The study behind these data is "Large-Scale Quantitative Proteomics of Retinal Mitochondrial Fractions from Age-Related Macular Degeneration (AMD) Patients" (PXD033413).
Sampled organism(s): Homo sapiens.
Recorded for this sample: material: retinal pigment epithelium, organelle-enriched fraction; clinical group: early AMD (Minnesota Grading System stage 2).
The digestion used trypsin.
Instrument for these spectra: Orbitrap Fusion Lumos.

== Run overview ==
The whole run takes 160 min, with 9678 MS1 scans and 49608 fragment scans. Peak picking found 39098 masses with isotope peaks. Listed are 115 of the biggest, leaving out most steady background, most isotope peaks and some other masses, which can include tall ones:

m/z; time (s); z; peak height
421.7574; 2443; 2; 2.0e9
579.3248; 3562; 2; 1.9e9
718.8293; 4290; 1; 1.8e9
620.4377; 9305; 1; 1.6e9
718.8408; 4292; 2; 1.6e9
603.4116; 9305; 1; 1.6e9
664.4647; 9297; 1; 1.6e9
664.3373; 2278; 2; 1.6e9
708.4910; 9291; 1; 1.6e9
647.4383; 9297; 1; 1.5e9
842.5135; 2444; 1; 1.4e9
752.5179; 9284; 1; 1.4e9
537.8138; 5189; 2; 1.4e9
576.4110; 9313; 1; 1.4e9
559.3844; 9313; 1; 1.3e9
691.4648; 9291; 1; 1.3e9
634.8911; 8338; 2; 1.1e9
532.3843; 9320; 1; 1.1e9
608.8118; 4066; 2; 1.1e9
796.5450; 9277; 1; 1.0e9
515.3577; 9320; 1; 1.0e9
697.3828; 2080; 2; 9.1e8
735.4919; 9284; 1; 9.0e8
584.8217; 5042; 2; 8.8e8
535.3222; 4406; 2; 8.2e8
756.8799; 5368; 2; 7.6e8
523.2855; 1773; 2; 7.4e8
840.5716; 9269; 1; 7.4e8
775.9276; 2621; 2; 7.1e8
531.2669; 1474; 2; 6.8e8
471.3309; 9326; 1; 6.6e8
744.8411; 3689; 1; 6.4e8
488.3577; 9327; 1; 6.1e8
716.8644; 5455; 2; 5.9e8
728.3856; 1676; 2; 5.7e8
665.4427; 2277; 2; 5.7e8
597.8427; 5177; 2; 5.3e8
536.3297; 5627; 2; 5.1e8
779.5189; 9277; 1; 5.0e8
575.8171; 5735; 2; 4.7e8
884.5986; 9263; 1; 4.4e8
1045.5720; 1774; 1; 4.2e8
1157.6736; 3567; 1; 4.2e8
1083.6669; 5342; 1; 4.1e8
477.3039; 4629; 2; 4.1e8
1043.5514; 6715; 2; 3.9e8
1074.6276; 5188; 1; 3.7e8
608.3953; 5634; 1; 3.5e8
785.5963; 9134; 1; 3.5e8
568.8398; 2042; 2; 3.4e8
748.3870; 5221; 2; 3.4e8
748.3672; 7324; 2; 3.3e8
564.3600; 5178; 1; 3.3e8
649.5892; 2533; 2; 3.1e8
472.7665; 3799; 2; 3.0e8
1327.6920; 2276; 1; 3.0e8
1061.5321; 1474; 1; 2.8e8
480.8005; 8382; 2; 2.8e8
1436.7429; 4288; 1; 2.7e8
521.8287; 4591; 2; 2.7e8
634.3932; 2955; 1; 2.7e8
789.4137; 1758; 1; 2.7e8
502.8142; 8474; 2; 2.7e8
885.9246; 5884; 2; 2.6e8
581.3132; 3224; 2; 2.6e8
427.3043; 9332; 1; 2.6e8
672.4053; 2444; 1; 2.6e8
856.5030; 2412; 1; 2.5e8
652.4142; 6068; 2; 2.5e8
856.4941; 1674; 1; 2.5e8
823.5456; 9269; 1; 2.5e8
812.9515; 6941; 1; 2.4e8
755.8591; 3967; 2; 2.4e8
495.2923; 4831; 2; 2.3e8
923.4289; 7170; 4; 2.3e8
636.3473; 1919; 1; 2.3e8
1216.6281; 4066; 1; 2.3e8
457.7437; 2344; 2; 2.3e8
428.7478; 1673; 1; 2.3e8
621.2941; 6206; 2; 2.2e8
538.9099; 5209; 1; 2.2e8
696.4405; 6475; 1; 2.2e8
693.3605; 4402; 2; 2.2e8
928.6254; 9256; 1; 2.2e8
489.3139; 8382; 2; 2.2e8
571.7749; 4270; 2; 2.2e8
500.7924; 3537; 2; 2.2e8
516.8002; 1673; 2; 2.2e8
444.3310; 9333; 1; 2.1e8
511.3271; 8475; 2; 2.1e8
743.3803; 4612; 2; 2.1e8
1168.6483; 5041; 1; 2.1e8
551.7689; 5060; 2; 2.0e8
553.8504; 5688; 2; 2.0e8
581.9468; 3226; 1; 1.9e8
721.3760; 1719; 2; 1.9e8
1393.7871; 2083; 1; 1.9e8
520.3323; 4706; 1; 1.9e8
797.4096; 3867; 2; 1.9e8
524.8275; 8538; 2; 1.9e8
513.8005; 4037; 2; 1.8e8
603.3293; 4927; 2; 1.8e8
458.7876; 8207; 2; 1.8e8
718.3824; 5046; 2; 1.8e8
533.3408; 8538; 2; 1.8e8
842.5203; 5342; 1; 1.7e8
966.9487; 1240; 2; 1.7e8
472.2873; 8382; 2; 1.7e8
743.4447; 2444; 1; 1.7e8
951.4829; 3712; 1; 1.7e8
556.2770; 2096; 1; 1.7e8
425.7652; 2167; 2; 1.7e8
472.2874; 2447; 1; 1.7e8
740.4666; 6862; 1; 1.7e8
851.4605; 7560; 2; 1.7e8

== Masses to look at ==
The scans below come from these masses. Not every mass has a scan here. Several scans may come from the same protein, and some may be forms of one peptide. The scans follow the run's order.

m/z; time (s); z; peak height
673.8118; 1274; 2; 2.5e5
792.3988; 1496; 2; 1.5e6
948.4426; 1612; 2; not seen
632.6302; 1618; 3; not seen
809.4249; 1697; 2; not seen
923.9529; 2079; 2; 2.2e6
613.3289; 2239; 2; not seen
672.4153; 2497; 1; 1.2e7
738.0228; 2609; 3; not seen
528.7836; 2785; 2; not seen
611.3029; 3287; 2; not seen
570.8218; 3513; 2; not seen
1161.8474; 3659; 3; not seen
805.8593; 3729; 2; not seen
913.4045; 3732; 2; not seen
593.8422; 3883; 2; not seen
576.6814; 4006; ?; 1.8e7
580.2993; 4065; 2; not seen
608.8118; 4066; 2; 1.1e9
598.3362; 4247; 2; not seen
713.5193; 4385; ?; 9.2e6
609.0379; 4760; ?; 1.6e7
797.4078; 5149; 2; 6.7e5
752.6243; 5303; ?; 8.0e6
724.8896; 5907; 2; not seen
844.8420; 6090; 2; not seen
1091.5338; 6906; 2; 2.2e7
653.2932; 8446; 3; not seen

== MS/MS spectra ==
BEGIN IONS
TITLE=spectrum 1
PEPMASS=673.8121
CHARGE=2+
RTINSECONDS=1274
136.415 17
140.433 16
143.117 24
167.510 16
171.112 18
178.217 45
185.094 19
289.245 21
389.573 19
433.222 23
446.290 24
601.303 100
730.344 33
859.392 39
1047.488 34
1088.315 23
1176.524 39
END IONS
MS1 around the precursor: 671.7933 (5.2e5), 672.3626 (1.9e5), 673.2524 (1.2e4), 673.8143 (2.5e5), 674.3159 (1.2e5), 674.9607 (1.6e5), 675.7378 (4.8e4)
First choice: VAESTEEPAGSNR
Conf.: almost certain, 99%
From: Homocysteine-responsive endoplasmic reticulum-resident ubiquitin-like domain member 1 protein (HERPUD1, Q15011)
Annotation: {"a2+": 143.117, "b2+": 171.112, "y4+": 433.222, "y6+": 601.303, "y7+": 730.344, "y8+": 859.392, "y10+": 1047.488, "y11+": 1176.524}

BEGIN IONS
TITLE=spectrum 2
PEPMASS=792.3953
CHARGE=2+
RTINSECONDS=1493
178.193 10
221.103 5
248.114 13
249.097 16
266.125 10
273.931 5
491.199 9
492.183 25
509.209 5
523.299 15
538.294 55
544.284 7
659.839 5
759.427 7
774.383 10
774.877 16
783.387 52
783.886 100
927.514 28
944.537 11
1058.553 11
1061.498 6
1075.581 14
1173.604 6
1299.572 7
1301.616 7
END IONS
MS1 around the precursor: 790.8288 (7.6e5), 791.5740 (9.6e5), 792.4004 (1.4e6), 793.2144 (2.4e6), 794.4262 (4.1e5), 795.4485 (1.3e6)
First choice: QHQDMPAPRPPGPR
Conf.: highly likely, 90%
From: Protein sel-1 homolog 1 (SEL1L, Q9UBV2)
Annotation: {"b2-H2O+": 248.114, "b2-NH3+": 249.097, "b2+": 266.125, "b4-H2O+": 491.199, "b4-NH3+": 492.183, "b4+": 509.209, "y5+": 523.299, "y10++": 538.294, "y12++": 659.839, "y7-NH3+": 759.427, "prec-H2O++": 783.387, "prec-NH3++": 783.886, "y9-NH3+": 927.514, "y9+": 944.537, "y10-NH3+": 1058.553, "b9+": 1061.498, "y10+": 1075.581}

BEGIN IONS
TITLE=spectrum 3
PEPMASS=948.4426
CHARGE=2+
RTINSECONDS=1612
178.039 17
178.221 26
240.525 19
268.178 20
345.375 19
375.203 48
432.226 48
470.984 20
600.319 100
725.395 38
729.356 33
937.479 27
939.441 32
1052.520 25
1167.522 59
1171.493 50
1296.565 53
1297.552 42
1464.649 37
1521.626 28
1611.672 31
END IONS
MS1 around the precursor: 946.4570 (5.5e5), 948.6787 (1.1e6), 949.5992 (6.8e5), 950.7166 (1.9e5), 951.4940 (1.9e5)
First choice: KRPDEVPDDDEPAGPMK
Conf.: almost certain, 99%
From: Neuroplastin (NPTN, Q9Y639)
Annotation: {"b2-NH3+": 268.178, "y3+": 375.203, "y4+": 432.226, "y6+": 600.319, "b6+": 725.395, "y7+": 729.356, "b8+": 937.479, "prec-H2O++": 939.441, "b9+": 1052.520, "b10+": 1167.522, "y11+": 1171.493, "b11+": 1296.565, "b13+": 1464.649, "y15+": 1611.672}

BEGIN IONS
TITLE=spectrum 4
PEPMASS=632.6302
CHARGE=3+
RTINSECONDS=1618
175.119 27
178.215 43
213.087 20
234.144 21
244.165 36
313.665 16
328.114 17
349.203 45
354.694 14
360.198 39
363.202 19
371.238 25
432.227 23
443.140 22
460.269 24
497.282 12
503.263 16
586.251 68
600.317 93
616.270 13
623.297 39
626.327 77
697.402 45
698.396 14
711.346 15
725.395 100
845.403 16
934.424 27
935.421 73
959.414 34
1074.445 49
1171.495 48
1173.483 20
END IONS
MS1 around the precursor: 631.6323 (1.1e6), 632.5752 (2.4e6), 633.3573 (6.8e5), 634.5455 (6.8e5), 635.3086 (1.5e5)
The same neutral mass as scan 3, at another charge and at about the same time. Shared peaks include scan 3's b6+, y4+, y6+ and y11+.
First choice: KRPDEVPDDDEPAGPMK
Conf.: almost certain, 99%
From: Neuroplastin (NPTN, Q9Y639)
Annotation: {"PD internal": 213.087, "b5++": 313.665, "PDD internal": 328.114, "b6++": 363.202, "y4+": 432.227, "PDDD internal": 443.140, "b4+": 497.282, "y5+": 503.263, "y11++": 586.251, "y6+": 600.317, "b5+": 626.327, "a6+": 697.402, "y7-H2O+": 711.346, "b6+": 725.395, "y9+": 959.414, "y10+": 1074.445, "y11+": 1171.495}

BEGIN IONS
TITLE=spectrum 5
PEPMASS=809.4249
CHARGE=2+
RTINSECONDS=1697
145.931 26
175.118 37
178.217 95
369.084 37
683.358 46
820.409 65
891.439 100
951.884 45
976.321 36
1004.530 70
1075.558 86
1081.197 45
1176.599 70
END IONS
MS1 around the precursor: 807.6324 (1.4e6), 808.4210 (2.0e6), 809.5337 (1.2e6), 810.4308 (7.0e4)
First choice: AELQTALAHTQHAAR
Conf.: highly likely, 90%
From: Golgin subfamily A member 2 (GOLGA2, Q08379)
Annotation: {"y1+": 175.118, "y6+": 683.358, "y7+": 820.409, "y8+": 891.439, "y9+": 1004.530, "y10+": 1075.558, "y11+": 1176.599}

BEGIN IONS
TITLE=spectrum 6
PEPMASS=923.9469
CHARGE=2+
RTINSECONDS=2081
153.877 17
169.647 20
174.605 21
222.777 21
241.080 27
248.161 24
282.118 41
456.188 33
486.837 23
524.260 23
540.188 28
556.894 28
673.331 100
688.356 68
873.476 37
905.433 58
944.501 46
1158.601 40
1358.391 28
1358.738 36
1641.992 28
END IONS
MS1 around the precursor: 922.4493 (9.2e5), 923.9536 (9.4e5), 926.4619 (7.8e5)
First choice: EEETSIDVAGKPN(+0.98)EVTK
Conf.: highly likely, 85%
Alternatives: none of these (less likely, 15%)
From: Monocarboxylate transporter 1 (SLC16A1, P53985)
Annotation: {"b2-H2O+": 241.080, "y2+": 248.161, "y6+": 688.356, "y8+": 873.476, "y9+": 944.501, "y11+": 1158.601, "y13+": 1358.738}

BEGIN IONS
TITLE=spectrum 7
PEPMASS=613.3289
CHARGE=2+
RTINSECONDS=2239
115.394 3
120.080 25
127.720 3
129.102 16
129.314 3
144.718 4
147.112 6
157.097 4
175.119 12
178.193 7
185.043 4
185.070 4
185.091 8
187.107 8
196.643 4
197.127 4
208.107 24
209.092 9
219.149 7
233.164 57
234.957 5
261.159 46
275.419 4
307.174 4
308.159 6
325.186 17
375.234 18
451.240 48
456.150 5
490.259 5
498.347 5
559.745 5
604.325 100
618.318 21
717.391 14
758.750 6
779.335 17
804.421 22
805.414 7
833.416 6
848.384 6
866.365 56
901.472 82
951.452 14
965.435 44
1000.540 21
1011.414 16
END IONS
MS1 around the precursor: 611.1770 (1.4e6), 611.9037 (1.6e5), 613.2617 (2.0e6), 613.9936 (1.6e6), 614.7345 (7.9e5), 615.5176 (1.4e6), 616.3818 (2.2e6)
First choice: QPVPSVQDTVR
Conf.: almost certain, 99%
From: Palmitoyl thioesterase CPT1C (CPT1C, Q8TCG5)
Annotation: {"PS-CO internal": 157.097, "y1+": 175.119, "PS internal": 185.091, "SV internal": 187.107, "PV internal": 197.127, "b2-H2O+": 208.107, "b2-NH3+": 209.092, "b3-H2O+": 307.174, "b3-NH3+": 308.159, "b3+": 325.186, "y3+": 375.234, "y8++": 451.240, "y4+": 490.259, "prec-H2O++": 604.325, "y5+": 618.318, "y6+": 717.391, "y7+": 804.421, "b8-H2O+": 833.416, "y8+": 901.472, "y9+": 1000.540}

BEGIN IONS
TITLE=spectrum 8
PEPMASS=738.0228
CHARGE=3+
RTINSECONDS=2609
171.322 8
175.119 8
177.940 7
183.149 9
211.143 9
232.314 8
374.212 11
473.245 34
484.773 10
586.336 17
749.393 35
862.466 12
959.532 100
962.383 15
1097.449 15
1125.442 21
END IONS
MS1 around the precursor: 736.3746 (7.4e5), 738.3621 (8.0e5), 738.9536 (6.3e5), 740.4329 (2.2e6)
First choice: GSFHC(+57.02)TNTGYKPLYIPSNR
Conf.: highly likely, 90%
From: Glucosidase 2 subunit beta (PRKCSH, P14314)
Annotation: {"y1+": 175.119, "PL-CO internal": 183.149, "PL internal": 211.143, "y4+": 473.245, "y5+": 586.336, "y6+": 749.393, "y8+": 959.532, "b9+": 962.383, "a10+": 1097.449, "b10+": 1125.442}

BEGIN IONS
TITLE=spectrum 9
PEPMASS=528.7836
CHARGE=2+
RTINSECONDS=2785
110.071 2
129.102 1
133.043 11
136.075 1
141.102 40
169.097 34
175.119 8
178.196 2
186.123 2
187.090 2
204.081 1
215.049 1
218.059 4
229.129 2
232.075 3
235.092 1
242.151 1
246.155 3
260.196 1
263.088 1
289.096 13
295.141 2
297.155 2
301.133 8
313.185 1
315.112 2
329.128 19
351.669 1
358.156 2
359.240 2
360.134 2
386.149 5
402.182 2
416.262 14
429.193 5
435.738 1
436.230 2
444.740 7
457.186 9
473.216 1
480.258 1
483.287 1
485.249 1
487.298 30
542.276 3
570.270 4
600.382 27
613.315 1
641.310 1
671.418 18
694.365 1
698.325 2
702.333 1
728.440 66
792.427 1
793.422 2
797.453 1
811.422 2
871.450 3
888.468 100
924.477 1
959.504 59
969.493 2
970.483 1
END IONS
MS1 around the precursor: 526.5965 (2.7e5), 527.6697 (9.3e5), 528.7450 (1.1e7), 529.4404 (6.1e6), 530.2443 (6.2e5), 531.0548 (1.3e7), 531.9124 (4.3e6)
First choice: PAC(+57.02)GALAGLAR
Conf.: almost certain, 99%
From: Monocarboxylate transporter 3 (SLC16A8, O95907)
Annotation: {"imm(C(cam))": 133.043, "a2+": 141.102, "b2+": 169.097, "y1+": 175.119, "AC(+57.02)-CO internal": 204.081, "C(+57.02)G internal": 218.059, "y2-NH3+": 229.129, "AC(+57.02) internal": 232.075, "GAL internal": 242.151, "y2+": 246.155, "AC(+57.02)G internal": 289.096, "a3+": 301.133, "GALA internal": 313.185, "b3+": 329.128, "a4+": 358.156, "y3+": 359.240, "AC(+57.02)GA internal": 360.134, "b4+": 386.149, "C(+57.02)GAL internal": 402.182, "y4+": 416.262, "a5+": 429.193, "y9-NH3++": 436.230, "y9++": 444.740, "b5+": 457.186, "y10++": 480.258, "y5+": 487.298, "a6+": 542.276, "b6+": 570.270, "y6+": 600.382, "a7+": 613.315, "b7+": 641.310, "y7+": 671.418, "b8+": 698.325, "y8+": 728.440, "y9-NH3+": 871.450, "y9+": 888.468, "y10+": 959.504}

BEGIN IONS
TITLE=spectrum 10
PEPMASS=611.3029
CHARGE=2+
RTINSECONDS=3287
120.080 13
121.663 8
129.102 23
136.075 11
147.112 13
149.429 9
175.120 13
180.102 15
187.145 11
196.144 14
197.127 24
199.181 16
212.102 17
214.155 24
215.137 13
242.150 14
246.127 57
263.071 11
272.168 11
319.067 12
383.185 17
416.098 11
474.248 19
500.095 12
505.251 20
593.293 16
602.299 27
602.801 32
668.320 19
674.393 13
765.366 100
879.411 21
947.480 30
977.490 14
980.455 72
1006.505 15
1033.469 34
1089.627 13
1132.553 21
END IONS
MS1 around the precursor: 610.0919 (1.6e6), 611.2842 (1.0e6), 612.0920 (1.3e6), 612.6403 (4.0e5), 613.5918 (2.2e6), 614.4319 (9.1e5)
First choice: QLTNPYGSWR
Conf.: almost certain, 99%
From: Large ribosomal subunit protein mL45 (MRPL45, Q9BRJ2)
Annotation: {"imm(Y)": 136.075, "y1+": 175.120, "LT-CO internal": 187.145, "LT-H2O internal": 197.127, "NP internal": 212.102, "a2+": 214.155, "LT internal": 215.137, "b2+": 242.150, "y6++": 383.185, "y4+": 505.251, "prec-H2O++": 602.299, "prec-H2O++ isotope": 602.801, "y5+": 668.320, "y6+": 765.366, "y7+": 879.411, "y8+": 980.455}

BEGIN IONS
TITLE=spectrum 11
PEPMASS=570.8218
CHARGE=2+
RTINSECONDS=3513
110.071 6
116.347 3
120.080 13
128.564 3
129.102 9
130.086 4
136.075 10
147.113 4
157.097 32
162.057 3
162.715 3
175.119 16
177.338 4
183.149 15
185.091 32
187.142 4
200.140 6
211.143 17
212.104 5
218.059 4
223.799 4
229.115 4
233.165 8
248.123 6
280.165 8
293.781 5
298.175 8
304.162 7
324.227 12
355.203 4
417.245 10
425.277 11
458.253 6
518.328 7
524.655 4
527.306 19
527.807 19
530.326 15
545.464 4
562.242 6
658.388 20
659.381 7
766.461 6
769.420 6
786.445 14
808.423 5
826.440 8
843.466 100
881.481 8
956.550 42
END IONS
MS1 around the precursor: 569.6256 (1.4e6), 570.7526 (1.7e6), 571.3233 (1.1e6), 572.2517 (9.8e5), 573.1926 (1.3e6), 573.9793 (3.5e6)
First choice: SPLGQQLLER
Conf.: almost certain, 99%
From: Monocarboxylate transporter 3 (SLC16A8, O95907)
Annotation: {"a2+": 157.097, "y1+": 175.119, "PL-CO internal": 183.149, "b2+": 185.091, "PL internal": 211.143, "b3-H2O+": 280.165, "b3+": 298.175, "y2+": 304.162, "y3+": 417.245, "y9++": 527.306, "y9++ isotope": 527.807, "y4+": 530.326, "y5+": 658.388, "y6-NH3+": 769.420, "y6+": 786.445, "y7-NH3+": 826.440, "y7+": 843.466, "y8+": 956.550}

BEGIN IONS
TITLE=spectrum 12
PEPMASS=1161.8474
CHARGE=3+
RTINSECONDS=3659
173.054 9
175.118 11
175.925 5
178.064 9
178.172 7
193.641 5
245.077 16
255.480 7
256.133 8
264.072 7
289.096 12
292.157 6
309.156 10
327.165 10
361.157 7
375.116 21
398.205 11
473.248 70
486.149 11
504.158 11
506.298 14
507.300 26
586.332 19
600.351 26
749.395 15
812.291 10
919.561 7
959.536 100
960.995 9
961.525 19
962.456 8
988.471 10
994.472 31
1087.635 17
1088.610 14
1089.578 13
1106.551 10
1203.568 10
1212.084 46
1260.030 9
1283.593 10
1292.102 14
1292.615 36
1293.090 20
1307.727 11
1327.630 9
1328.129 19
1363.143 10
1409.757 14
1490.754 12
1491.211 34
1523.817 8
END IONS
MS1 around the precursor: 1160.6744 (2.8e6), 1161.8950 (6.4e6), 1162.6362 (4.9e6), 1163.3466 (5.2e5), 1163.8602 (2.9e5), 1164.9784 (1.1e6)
Against scan 8, this peptide measures about 1271.47 Da heavier. Shared peaks include scan 8's y1+, y4+, y5+, y6+ and y8+.
First choice: DGSDEPGTAAC(+57.02)PNGSFHC(+57.02)TNTGYKPLYIPSNR
Conf.: highly likely, 90%
From: Glucosidase 2 subunit beta (PRKCSH, P14314)
Annotation: {"b2+": 173.054, "y1+": 175.118, "DE internal": 245.077, "PGTA internal": 327.165, "b4+": 375.116, "PGTAA internal": 398.205, "y4+": 473.248, "b5-H2O+": 486.149, "b5+": 504.158, "y5+": 586.332, "y6+": 749.395, "y8+": 959.536, "y9+": 1087.635, "y19++": 1106.551, "y21-NH3++": 1203.568, "y21++": 1212.084, "y22-NH3++": 1283.593, "y22++": 1292.102, "y11+": 1307.727, "y23++": 1327.630, "y23++ isotope": 1328.129, "y24++": 1363.143}

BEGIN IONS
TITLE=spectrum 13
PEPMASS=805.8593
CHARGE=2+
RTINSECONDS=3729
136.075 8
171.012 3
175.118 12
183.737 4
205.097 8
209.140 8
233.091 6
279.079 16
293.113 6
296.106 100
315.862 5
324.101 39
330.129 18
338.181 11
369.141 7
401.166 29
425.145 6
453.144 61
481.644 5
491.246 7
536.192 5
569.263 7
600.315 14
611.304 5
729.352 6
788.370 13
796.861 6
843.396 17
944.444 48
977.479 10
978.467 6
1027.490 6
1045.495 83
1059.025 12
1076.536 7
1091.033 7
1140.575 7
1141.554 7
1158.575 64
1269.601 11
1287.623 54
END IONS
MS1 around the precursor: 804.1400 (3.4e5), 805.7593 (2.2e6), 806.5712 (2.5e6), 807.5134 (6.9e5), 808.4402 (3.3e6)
First choice: C(+57.02)YELTTNEYVYR
Conf.: almost certain, 99%
From: Glucosidase 2 subunit beta (PRKCSH, P14314)
Annotation: {"imm(Y)": 136.075, "y1+": 175.118, "YE internal": 293.113, "a2+": 296.106, "b2+": 324.101, "y2+": 338.181, "a3+": 425.145, "b3+": 453.144, "y4+": 600.315, "y5+": 729.352, "prec-H2O++": 796.861, "y6+": 843.396, "y7+": 944.444, "y8-H2O+": 1027.490, "y8+": 1045.495, "y9-H2O+": 1140.575, "y9-NH3+": 1141.554, "y9+": 1158.575, "y10-H2O+": 1269.601, "y10+": 1287.623}

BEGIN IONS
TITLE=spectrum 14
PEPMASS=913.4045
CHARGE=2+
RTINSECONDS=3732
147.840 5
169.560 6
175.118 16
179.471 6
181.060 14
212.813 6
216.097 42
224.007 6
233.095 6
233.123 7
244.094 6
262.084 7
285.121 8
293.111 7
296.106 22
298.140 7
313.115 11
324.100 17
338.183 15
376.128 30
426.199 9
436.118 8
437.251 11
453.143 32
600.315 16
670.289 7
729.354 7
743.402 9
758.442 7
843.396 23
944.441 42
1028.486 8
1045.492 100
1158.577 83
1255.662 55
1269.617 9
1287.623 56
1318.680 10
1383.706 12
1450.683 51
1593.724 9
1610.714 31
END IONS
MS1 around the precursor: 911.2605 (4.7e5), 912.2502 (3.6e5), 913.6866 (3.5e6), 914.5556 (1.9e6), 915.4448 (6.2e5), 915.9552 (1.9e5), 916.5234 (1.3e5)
Compared with scan 13, this peptide measures about 215.09 Da heavier. Shared peaks include scan 13's y2+, y4+, y5+, y6+, y7+, y8+, y9+ and y10+.
First choice: SQC(+57.02)YELTTNEYVYR
Conf.: almost certain, 99%
From: Glucosidase 2 subunit beta (PRKCSH, P14314)
Annotation: {"y1+": 175.118, "b2+": 216.097, "NE internal": 244.094, "YE internal": 293.111, "C(+57.02)Y-CO internal": 296.106, "C(+57.02)Y internal": 324.100, "y2+": 338.183, "b3+": 376.128, "YVY internal": 426.199, "y3+": 437.251, "C(+57.02)YE internal": 453.143, "y4+": 600.315, "y5+": 729.354, "y6+": 843.396, "y7+": 944.441, "y8+": 1045.492, "y9+": 1158.577, "y10-H2O+": 1269.617, "y10+": 1287.623, "y11+": 1450.683, "y12+": 1610.714}

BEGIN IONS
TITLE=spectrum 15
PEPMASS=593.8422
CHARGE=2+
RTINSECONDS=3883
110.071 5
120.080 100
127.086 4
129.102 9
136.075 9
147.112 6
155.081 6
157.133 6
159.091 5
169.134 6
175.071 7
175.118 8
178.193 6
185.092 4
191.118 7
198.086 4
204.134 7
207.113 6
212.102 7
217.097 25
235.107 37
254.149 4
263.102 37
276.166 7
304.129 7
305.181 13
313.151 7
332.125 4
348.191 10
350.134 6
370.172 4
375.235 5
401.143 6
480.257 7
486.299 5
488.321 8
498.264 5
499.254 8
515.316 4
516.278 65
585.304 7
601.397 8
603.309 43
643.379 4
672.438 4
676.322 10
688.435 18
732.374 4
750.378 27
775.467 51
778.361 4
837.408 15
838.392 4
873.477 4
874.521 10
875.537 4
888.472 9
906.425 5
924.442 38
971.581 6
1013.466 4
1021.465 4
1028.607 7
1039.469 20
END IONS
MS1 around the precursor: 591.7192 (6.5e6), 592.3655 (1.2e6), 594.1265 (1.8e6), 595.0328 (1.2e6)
First choice: GTGPVSSILVTR
Conf.: almost certain, 99%
From: Monocarboxylate transporter 3 (SLC16A8, O95907)
Annotation: {"y1+": 175.118, "b3-H2O+": 198.086, "y2+": 276.166, "b4+": 313.151, "y3+": 375.235, "y9++": 486.299, "y4+": 488.321, "b6+": 499.254, "y5+": 601.397, "y6+": 688.435, "y7+": 775.467, "y9+": 971.581, "y10+": 1028.607}

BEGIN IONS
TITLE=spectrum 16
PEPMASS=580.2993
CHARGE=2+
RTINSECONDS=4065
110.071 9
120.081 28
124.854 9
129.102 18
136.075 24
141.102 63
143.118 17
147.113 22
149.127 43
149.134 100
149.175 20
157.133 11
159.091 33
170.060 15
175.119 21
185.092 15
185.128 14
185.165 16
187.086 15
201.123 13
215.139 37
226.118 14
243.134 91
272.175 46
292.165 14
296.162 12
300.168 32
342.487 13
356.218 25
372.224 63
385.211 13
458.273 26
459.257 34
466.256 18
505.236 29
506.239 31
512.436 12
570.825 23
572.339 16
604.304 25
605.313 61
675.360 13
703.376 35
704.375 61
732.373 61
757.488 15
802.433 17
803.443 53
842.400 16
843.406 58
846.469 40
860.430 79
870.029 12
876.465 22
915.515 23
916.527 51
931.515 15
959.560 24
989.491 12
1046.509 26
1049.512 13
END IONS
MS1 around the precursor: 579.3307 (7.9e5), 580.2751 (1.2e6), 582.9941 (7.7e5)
First choice: IWQC(+57.02)LSPQK
Conf.: almost certain, 99%
From: RPE-retinal G protein-coupled receptor (RGR, P47804)
Annotation: {"y1-H2O+": 129.102, "y1+": 147.113, "imm(W)": 159.091, "a2+": 272.175, "b2+": 300.168, "y3+": 372.224, "y4+": 459.257, "y5+": 572.339, "y6+": 732.373, "y7-NH3+": 843.406, "y7+": 860.430, "y8+": 1046.509}

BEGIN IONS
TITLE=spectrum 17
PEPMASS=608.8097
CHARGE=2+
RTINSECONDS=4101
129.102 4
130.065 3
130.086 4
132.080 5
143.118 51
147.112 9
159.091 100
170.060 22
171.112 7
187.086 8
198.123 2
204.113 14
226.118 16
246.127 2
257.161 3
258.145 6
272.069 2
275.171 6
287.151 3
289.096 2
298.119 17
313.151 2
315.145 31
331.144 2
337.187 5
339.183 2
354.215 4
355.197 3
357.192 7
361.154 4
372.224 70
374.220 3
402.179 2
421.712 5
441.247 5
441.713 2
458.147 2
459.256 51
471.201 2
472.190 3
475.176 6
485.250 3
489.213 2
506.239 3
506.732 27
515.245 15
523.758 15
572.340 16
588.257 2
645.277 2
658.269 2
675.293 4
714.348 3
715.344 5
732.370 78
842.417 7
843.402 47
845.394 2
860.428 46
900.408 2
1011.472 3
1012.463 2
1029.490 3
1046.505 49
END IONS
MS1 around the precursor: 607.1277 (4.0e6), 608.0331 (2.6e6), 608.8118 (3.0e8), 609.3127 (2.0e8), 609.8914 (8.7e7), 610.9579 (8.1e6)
Compared with scan 16, the neutral mass is about 57.02 Da heavier. Shared peaks include that scan's y1+, y3+, y4+, y5+, y6+, y7+ and y8+. Moved by the same mass: scan 16's b2+ to 357.192 (b3+ here).
First choice: GIWQC(+57.02)LSPQK
Conf.: almost certain, 99%
From: RPE-retinal G protein-coupled receptor (RGR, P47804)
Annotation: {"y1-H2O+": 129.102, "y1-NH3+": 130.086, "a2+": 143.118, "y1+": 147.112, "imm(W)": 159.091, "b2+": 171.112, "PQ-CO internal": 198.123, "PQ internal": 226.118, "y2-H2O+": 257.161, "y2-NH3+": 258.145, "y2+": 275.171, "WQ-CO internal": 287.151, "QC(+57.02) internal": 289.096, "SPQ internal": 313.151, "WQ internal": 315.145, "b3-H2O+": 339.183, "y3-H2O+": 354.215, "y3-NH3+": 355.197, "b3+": 357.192, "C(+57.02)LS internal": 361.154, "y3+": 372.224, "QC(+57.02)L internal": 402.179, "y7-H2O++": 421.712, "y4-H2O+": 441.247, "y4+": 459.256, "WQC(+57.02) internal": 475.176, "b4+": 485.250, "QC(+57.02)LS internal": 489.213, "y8-NH3++": 515.245, "y8++": 523.758, "y5+": 572.340, "IWQC(+57.02) internal": 588.257, "b5+": 645.277, "y6-NH3+": 715.344, "y6+": 732.370, "y7-H2O+": 842.417, "y7-NH3+": 843.402, "b7+": 845.394, "y7+": 860.428, "y8-NH3+": 1029.490, "y8+": 1046.505}

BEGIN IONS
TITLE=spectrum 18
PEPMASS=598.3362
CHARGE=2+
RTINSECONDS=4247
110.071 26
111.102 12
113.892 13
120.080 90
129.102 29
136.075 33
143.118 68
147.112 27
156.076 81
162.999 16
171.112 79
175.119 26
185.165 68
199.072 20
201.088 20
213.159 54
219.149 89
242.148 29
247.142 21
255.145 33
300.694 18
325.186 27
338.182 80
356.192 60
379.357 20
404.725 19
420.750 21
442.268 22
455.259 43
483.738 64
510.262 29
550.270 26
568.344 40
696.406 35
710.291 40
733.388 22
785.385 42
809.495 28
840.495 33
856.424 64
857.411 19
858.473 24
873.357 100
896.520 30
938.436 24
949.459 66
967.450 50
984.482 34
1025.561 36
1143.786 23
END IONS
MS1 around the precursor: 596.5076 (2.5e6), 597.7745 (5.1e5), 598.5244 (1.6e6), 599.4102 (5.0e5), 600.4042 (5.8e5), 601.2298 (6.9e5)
First choice: VAESLQLVTVH
Conf.: almost certain, 99%
From: UDP-N-acetylglucosamine--dolichyl-phosphate N-acetylglucosaminephosphotransferase (DPAGT1, Q9H3H5)
Annotation: {"imm(H)": 110.071, "a2+": 143.118, "y1+": 156.076, "b2+": 171.112, "y2+": 255.145, "y3-H2O+": 338.182, "y3+": 356.192, "SLQL internal": 442.268, "y4+": 455.259, "y5+": 568.344, "y6+": 696.406, "y7+": 809.495, "y8+": 896.520, "y9+": 1025.561}

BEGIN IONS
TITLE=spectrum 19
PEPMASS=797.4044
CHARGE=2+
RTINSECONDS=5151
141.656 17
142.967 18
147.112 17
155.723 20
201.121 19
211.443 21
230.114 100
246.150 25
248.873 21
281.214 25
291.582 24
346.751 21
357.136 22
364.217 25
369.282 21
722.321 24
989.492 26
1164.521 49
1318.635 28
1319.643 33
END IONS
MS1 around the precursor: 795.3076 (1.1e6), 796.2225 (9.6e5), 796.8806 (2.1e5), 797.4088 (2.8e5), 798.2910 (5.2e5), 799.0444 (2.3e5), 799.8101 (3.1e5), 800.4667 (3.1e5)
First choice: none found

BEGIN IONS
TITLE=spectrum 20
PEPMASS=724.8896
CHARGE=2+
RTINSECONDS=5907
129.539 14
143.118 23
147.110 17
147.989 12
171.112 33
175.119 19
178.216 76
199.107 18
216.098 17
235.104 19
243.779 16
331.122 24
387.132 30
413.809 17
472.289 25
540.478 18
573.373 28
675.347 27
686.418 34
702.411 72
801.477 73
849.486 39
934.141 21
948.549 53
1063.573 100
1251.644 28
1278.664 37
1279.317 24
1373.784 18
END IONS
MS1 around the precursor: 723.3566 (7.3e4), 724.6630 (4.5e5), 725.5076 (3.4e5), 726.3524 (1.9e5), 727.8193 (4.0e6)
First choice: VASQDFVESVLVR
Conf.: almost certain, 99%
From: Target of Myb1 membrane trafficking protein (TOM1, O60784)
Annotation: {"a2+": 143.118, "b2+": 171.112, "y1+": 175.119, "SQ internal": 216.098, "SQD internal": 331.122, "y5+": 573.373, "y12++": 675.347, "y6+": 702.411, "y7+": 801.477, "y8+": 948.549, "y9+": 1063.573, "y11+": 1278.664}

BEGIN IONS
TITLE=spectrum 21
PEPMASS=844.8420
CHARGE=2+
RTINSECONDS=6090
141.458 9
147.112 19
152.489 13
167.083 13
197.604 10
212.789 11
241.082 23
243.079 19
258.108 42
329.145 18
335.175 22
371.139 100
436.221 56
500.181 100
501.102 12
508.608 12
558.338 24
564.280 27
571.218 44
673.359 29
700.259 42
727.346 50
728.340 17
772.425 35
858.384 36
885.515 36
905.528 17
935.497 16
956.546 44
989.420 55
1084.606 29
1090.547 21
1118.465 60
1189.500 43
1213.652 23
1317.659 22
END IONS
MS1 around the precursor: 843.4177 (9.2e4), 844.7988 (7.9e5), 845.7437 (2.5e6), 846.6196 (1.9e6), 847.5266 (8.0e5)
First choice: (-17.03)-QMQEAEMMYQTGMK
Conf.: almost certain, 99%
From: Protein sel-1 homolog 1 (SEL1L, Q9UBV2)
Annotation: {"y1+": 147.112, "b2+": 243.079, "QE internal": 258.108, "QEA internal": 329.145, "y3+": 335.175, "b3+": 371.139, "y4+": 436.221, "b4+": 500.181, "y5+": 564.280, "b5+": 571.218, "b6+": 700.259, "y6+": 727.346, "y7+": 858.384, "y8+": 989.420, "y9+": 1118.465, "y10+": 1189.500}

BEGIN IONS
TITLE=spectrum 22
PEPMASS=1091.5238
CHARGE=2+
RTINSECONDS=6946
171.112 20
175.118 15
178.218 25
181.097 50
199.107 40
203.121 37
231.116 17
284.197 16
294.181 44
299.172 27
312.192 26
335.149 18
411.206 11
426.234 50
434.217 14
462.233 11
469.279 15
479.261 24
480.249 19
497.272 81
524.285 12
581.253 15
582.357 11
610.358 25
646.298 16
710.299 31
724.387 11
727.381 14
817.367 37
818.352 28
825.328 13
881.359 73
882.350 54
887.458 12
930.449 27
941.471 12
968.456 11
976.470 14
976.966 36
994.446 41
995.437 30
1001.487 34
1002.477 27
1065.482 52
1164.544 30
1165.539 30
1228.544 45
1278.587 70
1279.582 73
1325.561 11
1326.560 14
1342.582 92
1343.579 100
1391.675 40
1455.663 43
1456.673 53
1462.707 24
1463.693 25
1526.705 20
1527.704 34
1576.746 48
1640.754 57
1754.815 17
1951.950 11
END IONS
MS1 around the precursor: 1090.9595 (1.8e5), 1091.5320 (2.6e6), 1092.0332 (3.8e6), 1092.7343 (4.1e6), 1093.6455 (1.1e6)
First choice: MVPTINAINYALGNEM(+15.99)VC(+57.02)R
Conf.: almost certain, 99%
From: RPE-retinal G protein-coupled receptor (RGR, P47804)
Annotation: {"y1+": 175.118, "a2+": 203.121, "b2+": 231.116, "PTI-H2O internal": 294.181, "INA internal": 299.172, "PTI internal": 312.192, "y2+": 335.149, "b4-H2O+": 411.206, "PTIN internal": 426.234, "y3+": 434.217, "AINY internal": 462.233, "PTINA internal": 497.272, "b5-H2O+": 524.285, "y4+": 581.253, "PTINAI internal": 610.358, "y5-CH4SO+": 646.298, "y5+": 710.299, "b7+": 727.381, "y7+": 881.359, "y8-CH4SO+": 930.449, "y17++": 976.470, "y8+": 994.446, "y9-CH4SO+": 1001.487, "y9+": 1065.482, "y10-CH4SO+": 1164.544, "y10-CH4SO+ isotope": 1165.539, "y10+": 1228.544, "y11-CH4SO+": 1278.587, "y11-CH4SO+ isotope": 1279.582, "y11-NH3+": 1325.561, "y11-NH3+ isotope": 1326.560, "y11+": 1342.582, "y11+ isotope": 1343.579, "y12-CH4SO+": 1391.675, "y12+": 1455.663, "y12+ isotope": 1456.673, "y13-CH4SO+": 1462.707, "y13+": 1526.705, "y13+ isotope": 1527.704, "y14-CH4SO+": 1576.746, "y14+": 1640.754, "y17+": 1951.950}

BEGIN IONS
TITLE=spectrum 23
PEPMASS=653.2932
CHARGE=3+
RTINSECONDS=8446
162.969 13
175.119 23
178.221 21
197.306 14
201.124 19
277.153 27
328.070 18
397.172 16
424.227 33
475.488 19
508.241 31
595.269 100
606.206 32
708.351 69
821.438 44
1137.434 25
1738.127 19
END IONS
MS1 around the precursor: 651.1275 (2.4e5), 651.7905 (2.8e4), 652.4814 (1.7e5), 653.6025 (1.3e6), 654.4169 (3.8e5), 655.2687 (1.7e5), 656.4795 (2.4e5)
First choice: MEDTEPFSAELLSAMMR
Conf.: highly likely, 90%
From: Guanine nucleotide-binding protein G(o) subunit alpha (GNAO1, P09471)
Annotation: {"y1+": 175.119, "LS internal": 201.124, "y4+": 508.241, "y5+": 595.269, "b5+": 606.206, "y6+": 708.351, "y7+": 821.438, "b10+": 1137.434}

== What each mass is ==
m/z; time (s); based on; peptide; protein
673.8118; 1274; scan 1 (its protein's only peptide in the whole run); VAESTEEPAGSNR; HERPUD1 (rests on one peptide)
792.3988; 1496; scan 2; QHQDMPAPRPPGPR; SEL1L
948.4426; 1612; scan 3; KRPDEVPDDDEPAGPMK; NPTN
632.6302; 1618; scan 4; KRPDEVPDDDEPAGPMK; NPTN
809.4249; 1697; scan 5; AELQTALAHTQHAAR; GOLGA2
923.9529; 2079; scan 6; EEETSIDVAGKPN(+0.98)EVTK; SLC16A1
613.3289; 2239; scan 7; QPVPSVQDTVR; CPT1C
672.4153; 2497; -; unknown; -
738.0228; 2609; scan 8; GSFHC(+57.02)TNTGYKPLYIPSNR; PRKCSH
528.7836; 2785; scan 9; PAC(+57.02)GALAGLAR; SLC16A8
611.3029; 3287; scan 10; QLTNPYGSWR; MRPL45
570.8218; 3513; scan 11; SPLGQQLLER; SLC16A8
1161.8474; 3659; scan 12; DGSDEPGTAAC(+57.02)PNGSFHC(+57.02)TNTGYKPLYIPSNR; PRKCSH
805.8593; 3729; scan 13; C(+57.02)YELTTNEYVYR; PRKCSH
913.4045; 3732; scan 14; SQC(+57.02)YELTTNEYVYR; PRKCSH
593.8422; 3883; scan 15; GTGPVSSILVTR; SLC16A8
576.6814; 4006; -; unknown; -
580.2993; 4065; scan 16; IWQC(+57.02)LSPQK; RGR
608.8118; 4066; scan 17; GIWQC(+57.02)LSPQK; RGR
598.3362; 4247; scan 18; VAESLQLVTVH; DPAGT1
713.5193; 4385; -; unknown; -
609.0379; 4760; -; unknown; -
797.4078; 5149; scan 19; unknown; -
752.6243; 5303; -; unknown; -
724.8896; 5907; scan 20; VASQDFVESVLVR; TOM1
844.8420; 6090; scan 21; (-17.03)-QMQEAEMMYQTGMK; SEL1L
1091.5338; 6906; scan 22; MVPTINAINYALGNEM(+15.99)VC(+57.02)R; RGR
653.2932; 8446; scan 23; MEDTEPFSAELLSAMMR; GNAO1

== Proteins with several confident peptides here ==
- Scans 2 and 21: 2 peptides of Protein sel-1 homolog 1 (SEL1L, Q9UBV2). These scans cover residues 179-192 and 765-778 of its 794 residues.
- Scans 8, 12, 13 and 14: 4 peptides of Glucosidase 2 subunit beta (PRKCSH, P14314). These scans cover residues 60-91 and 413-426 of its 528 residues.
- Scans 9, 11 and 15: 3 peptides of Monocarboxylate transporter 3 (SLC16A8, O95907). These scans cover residues 70-81, 161-170 and 304-314 of its 504 residues.
- Scans 16, 17 and 22: 3 peptides of RPE-retinal G protein-coupled receptor (RGR, P47804). These scans cover residues 256-284 of its 291 residues.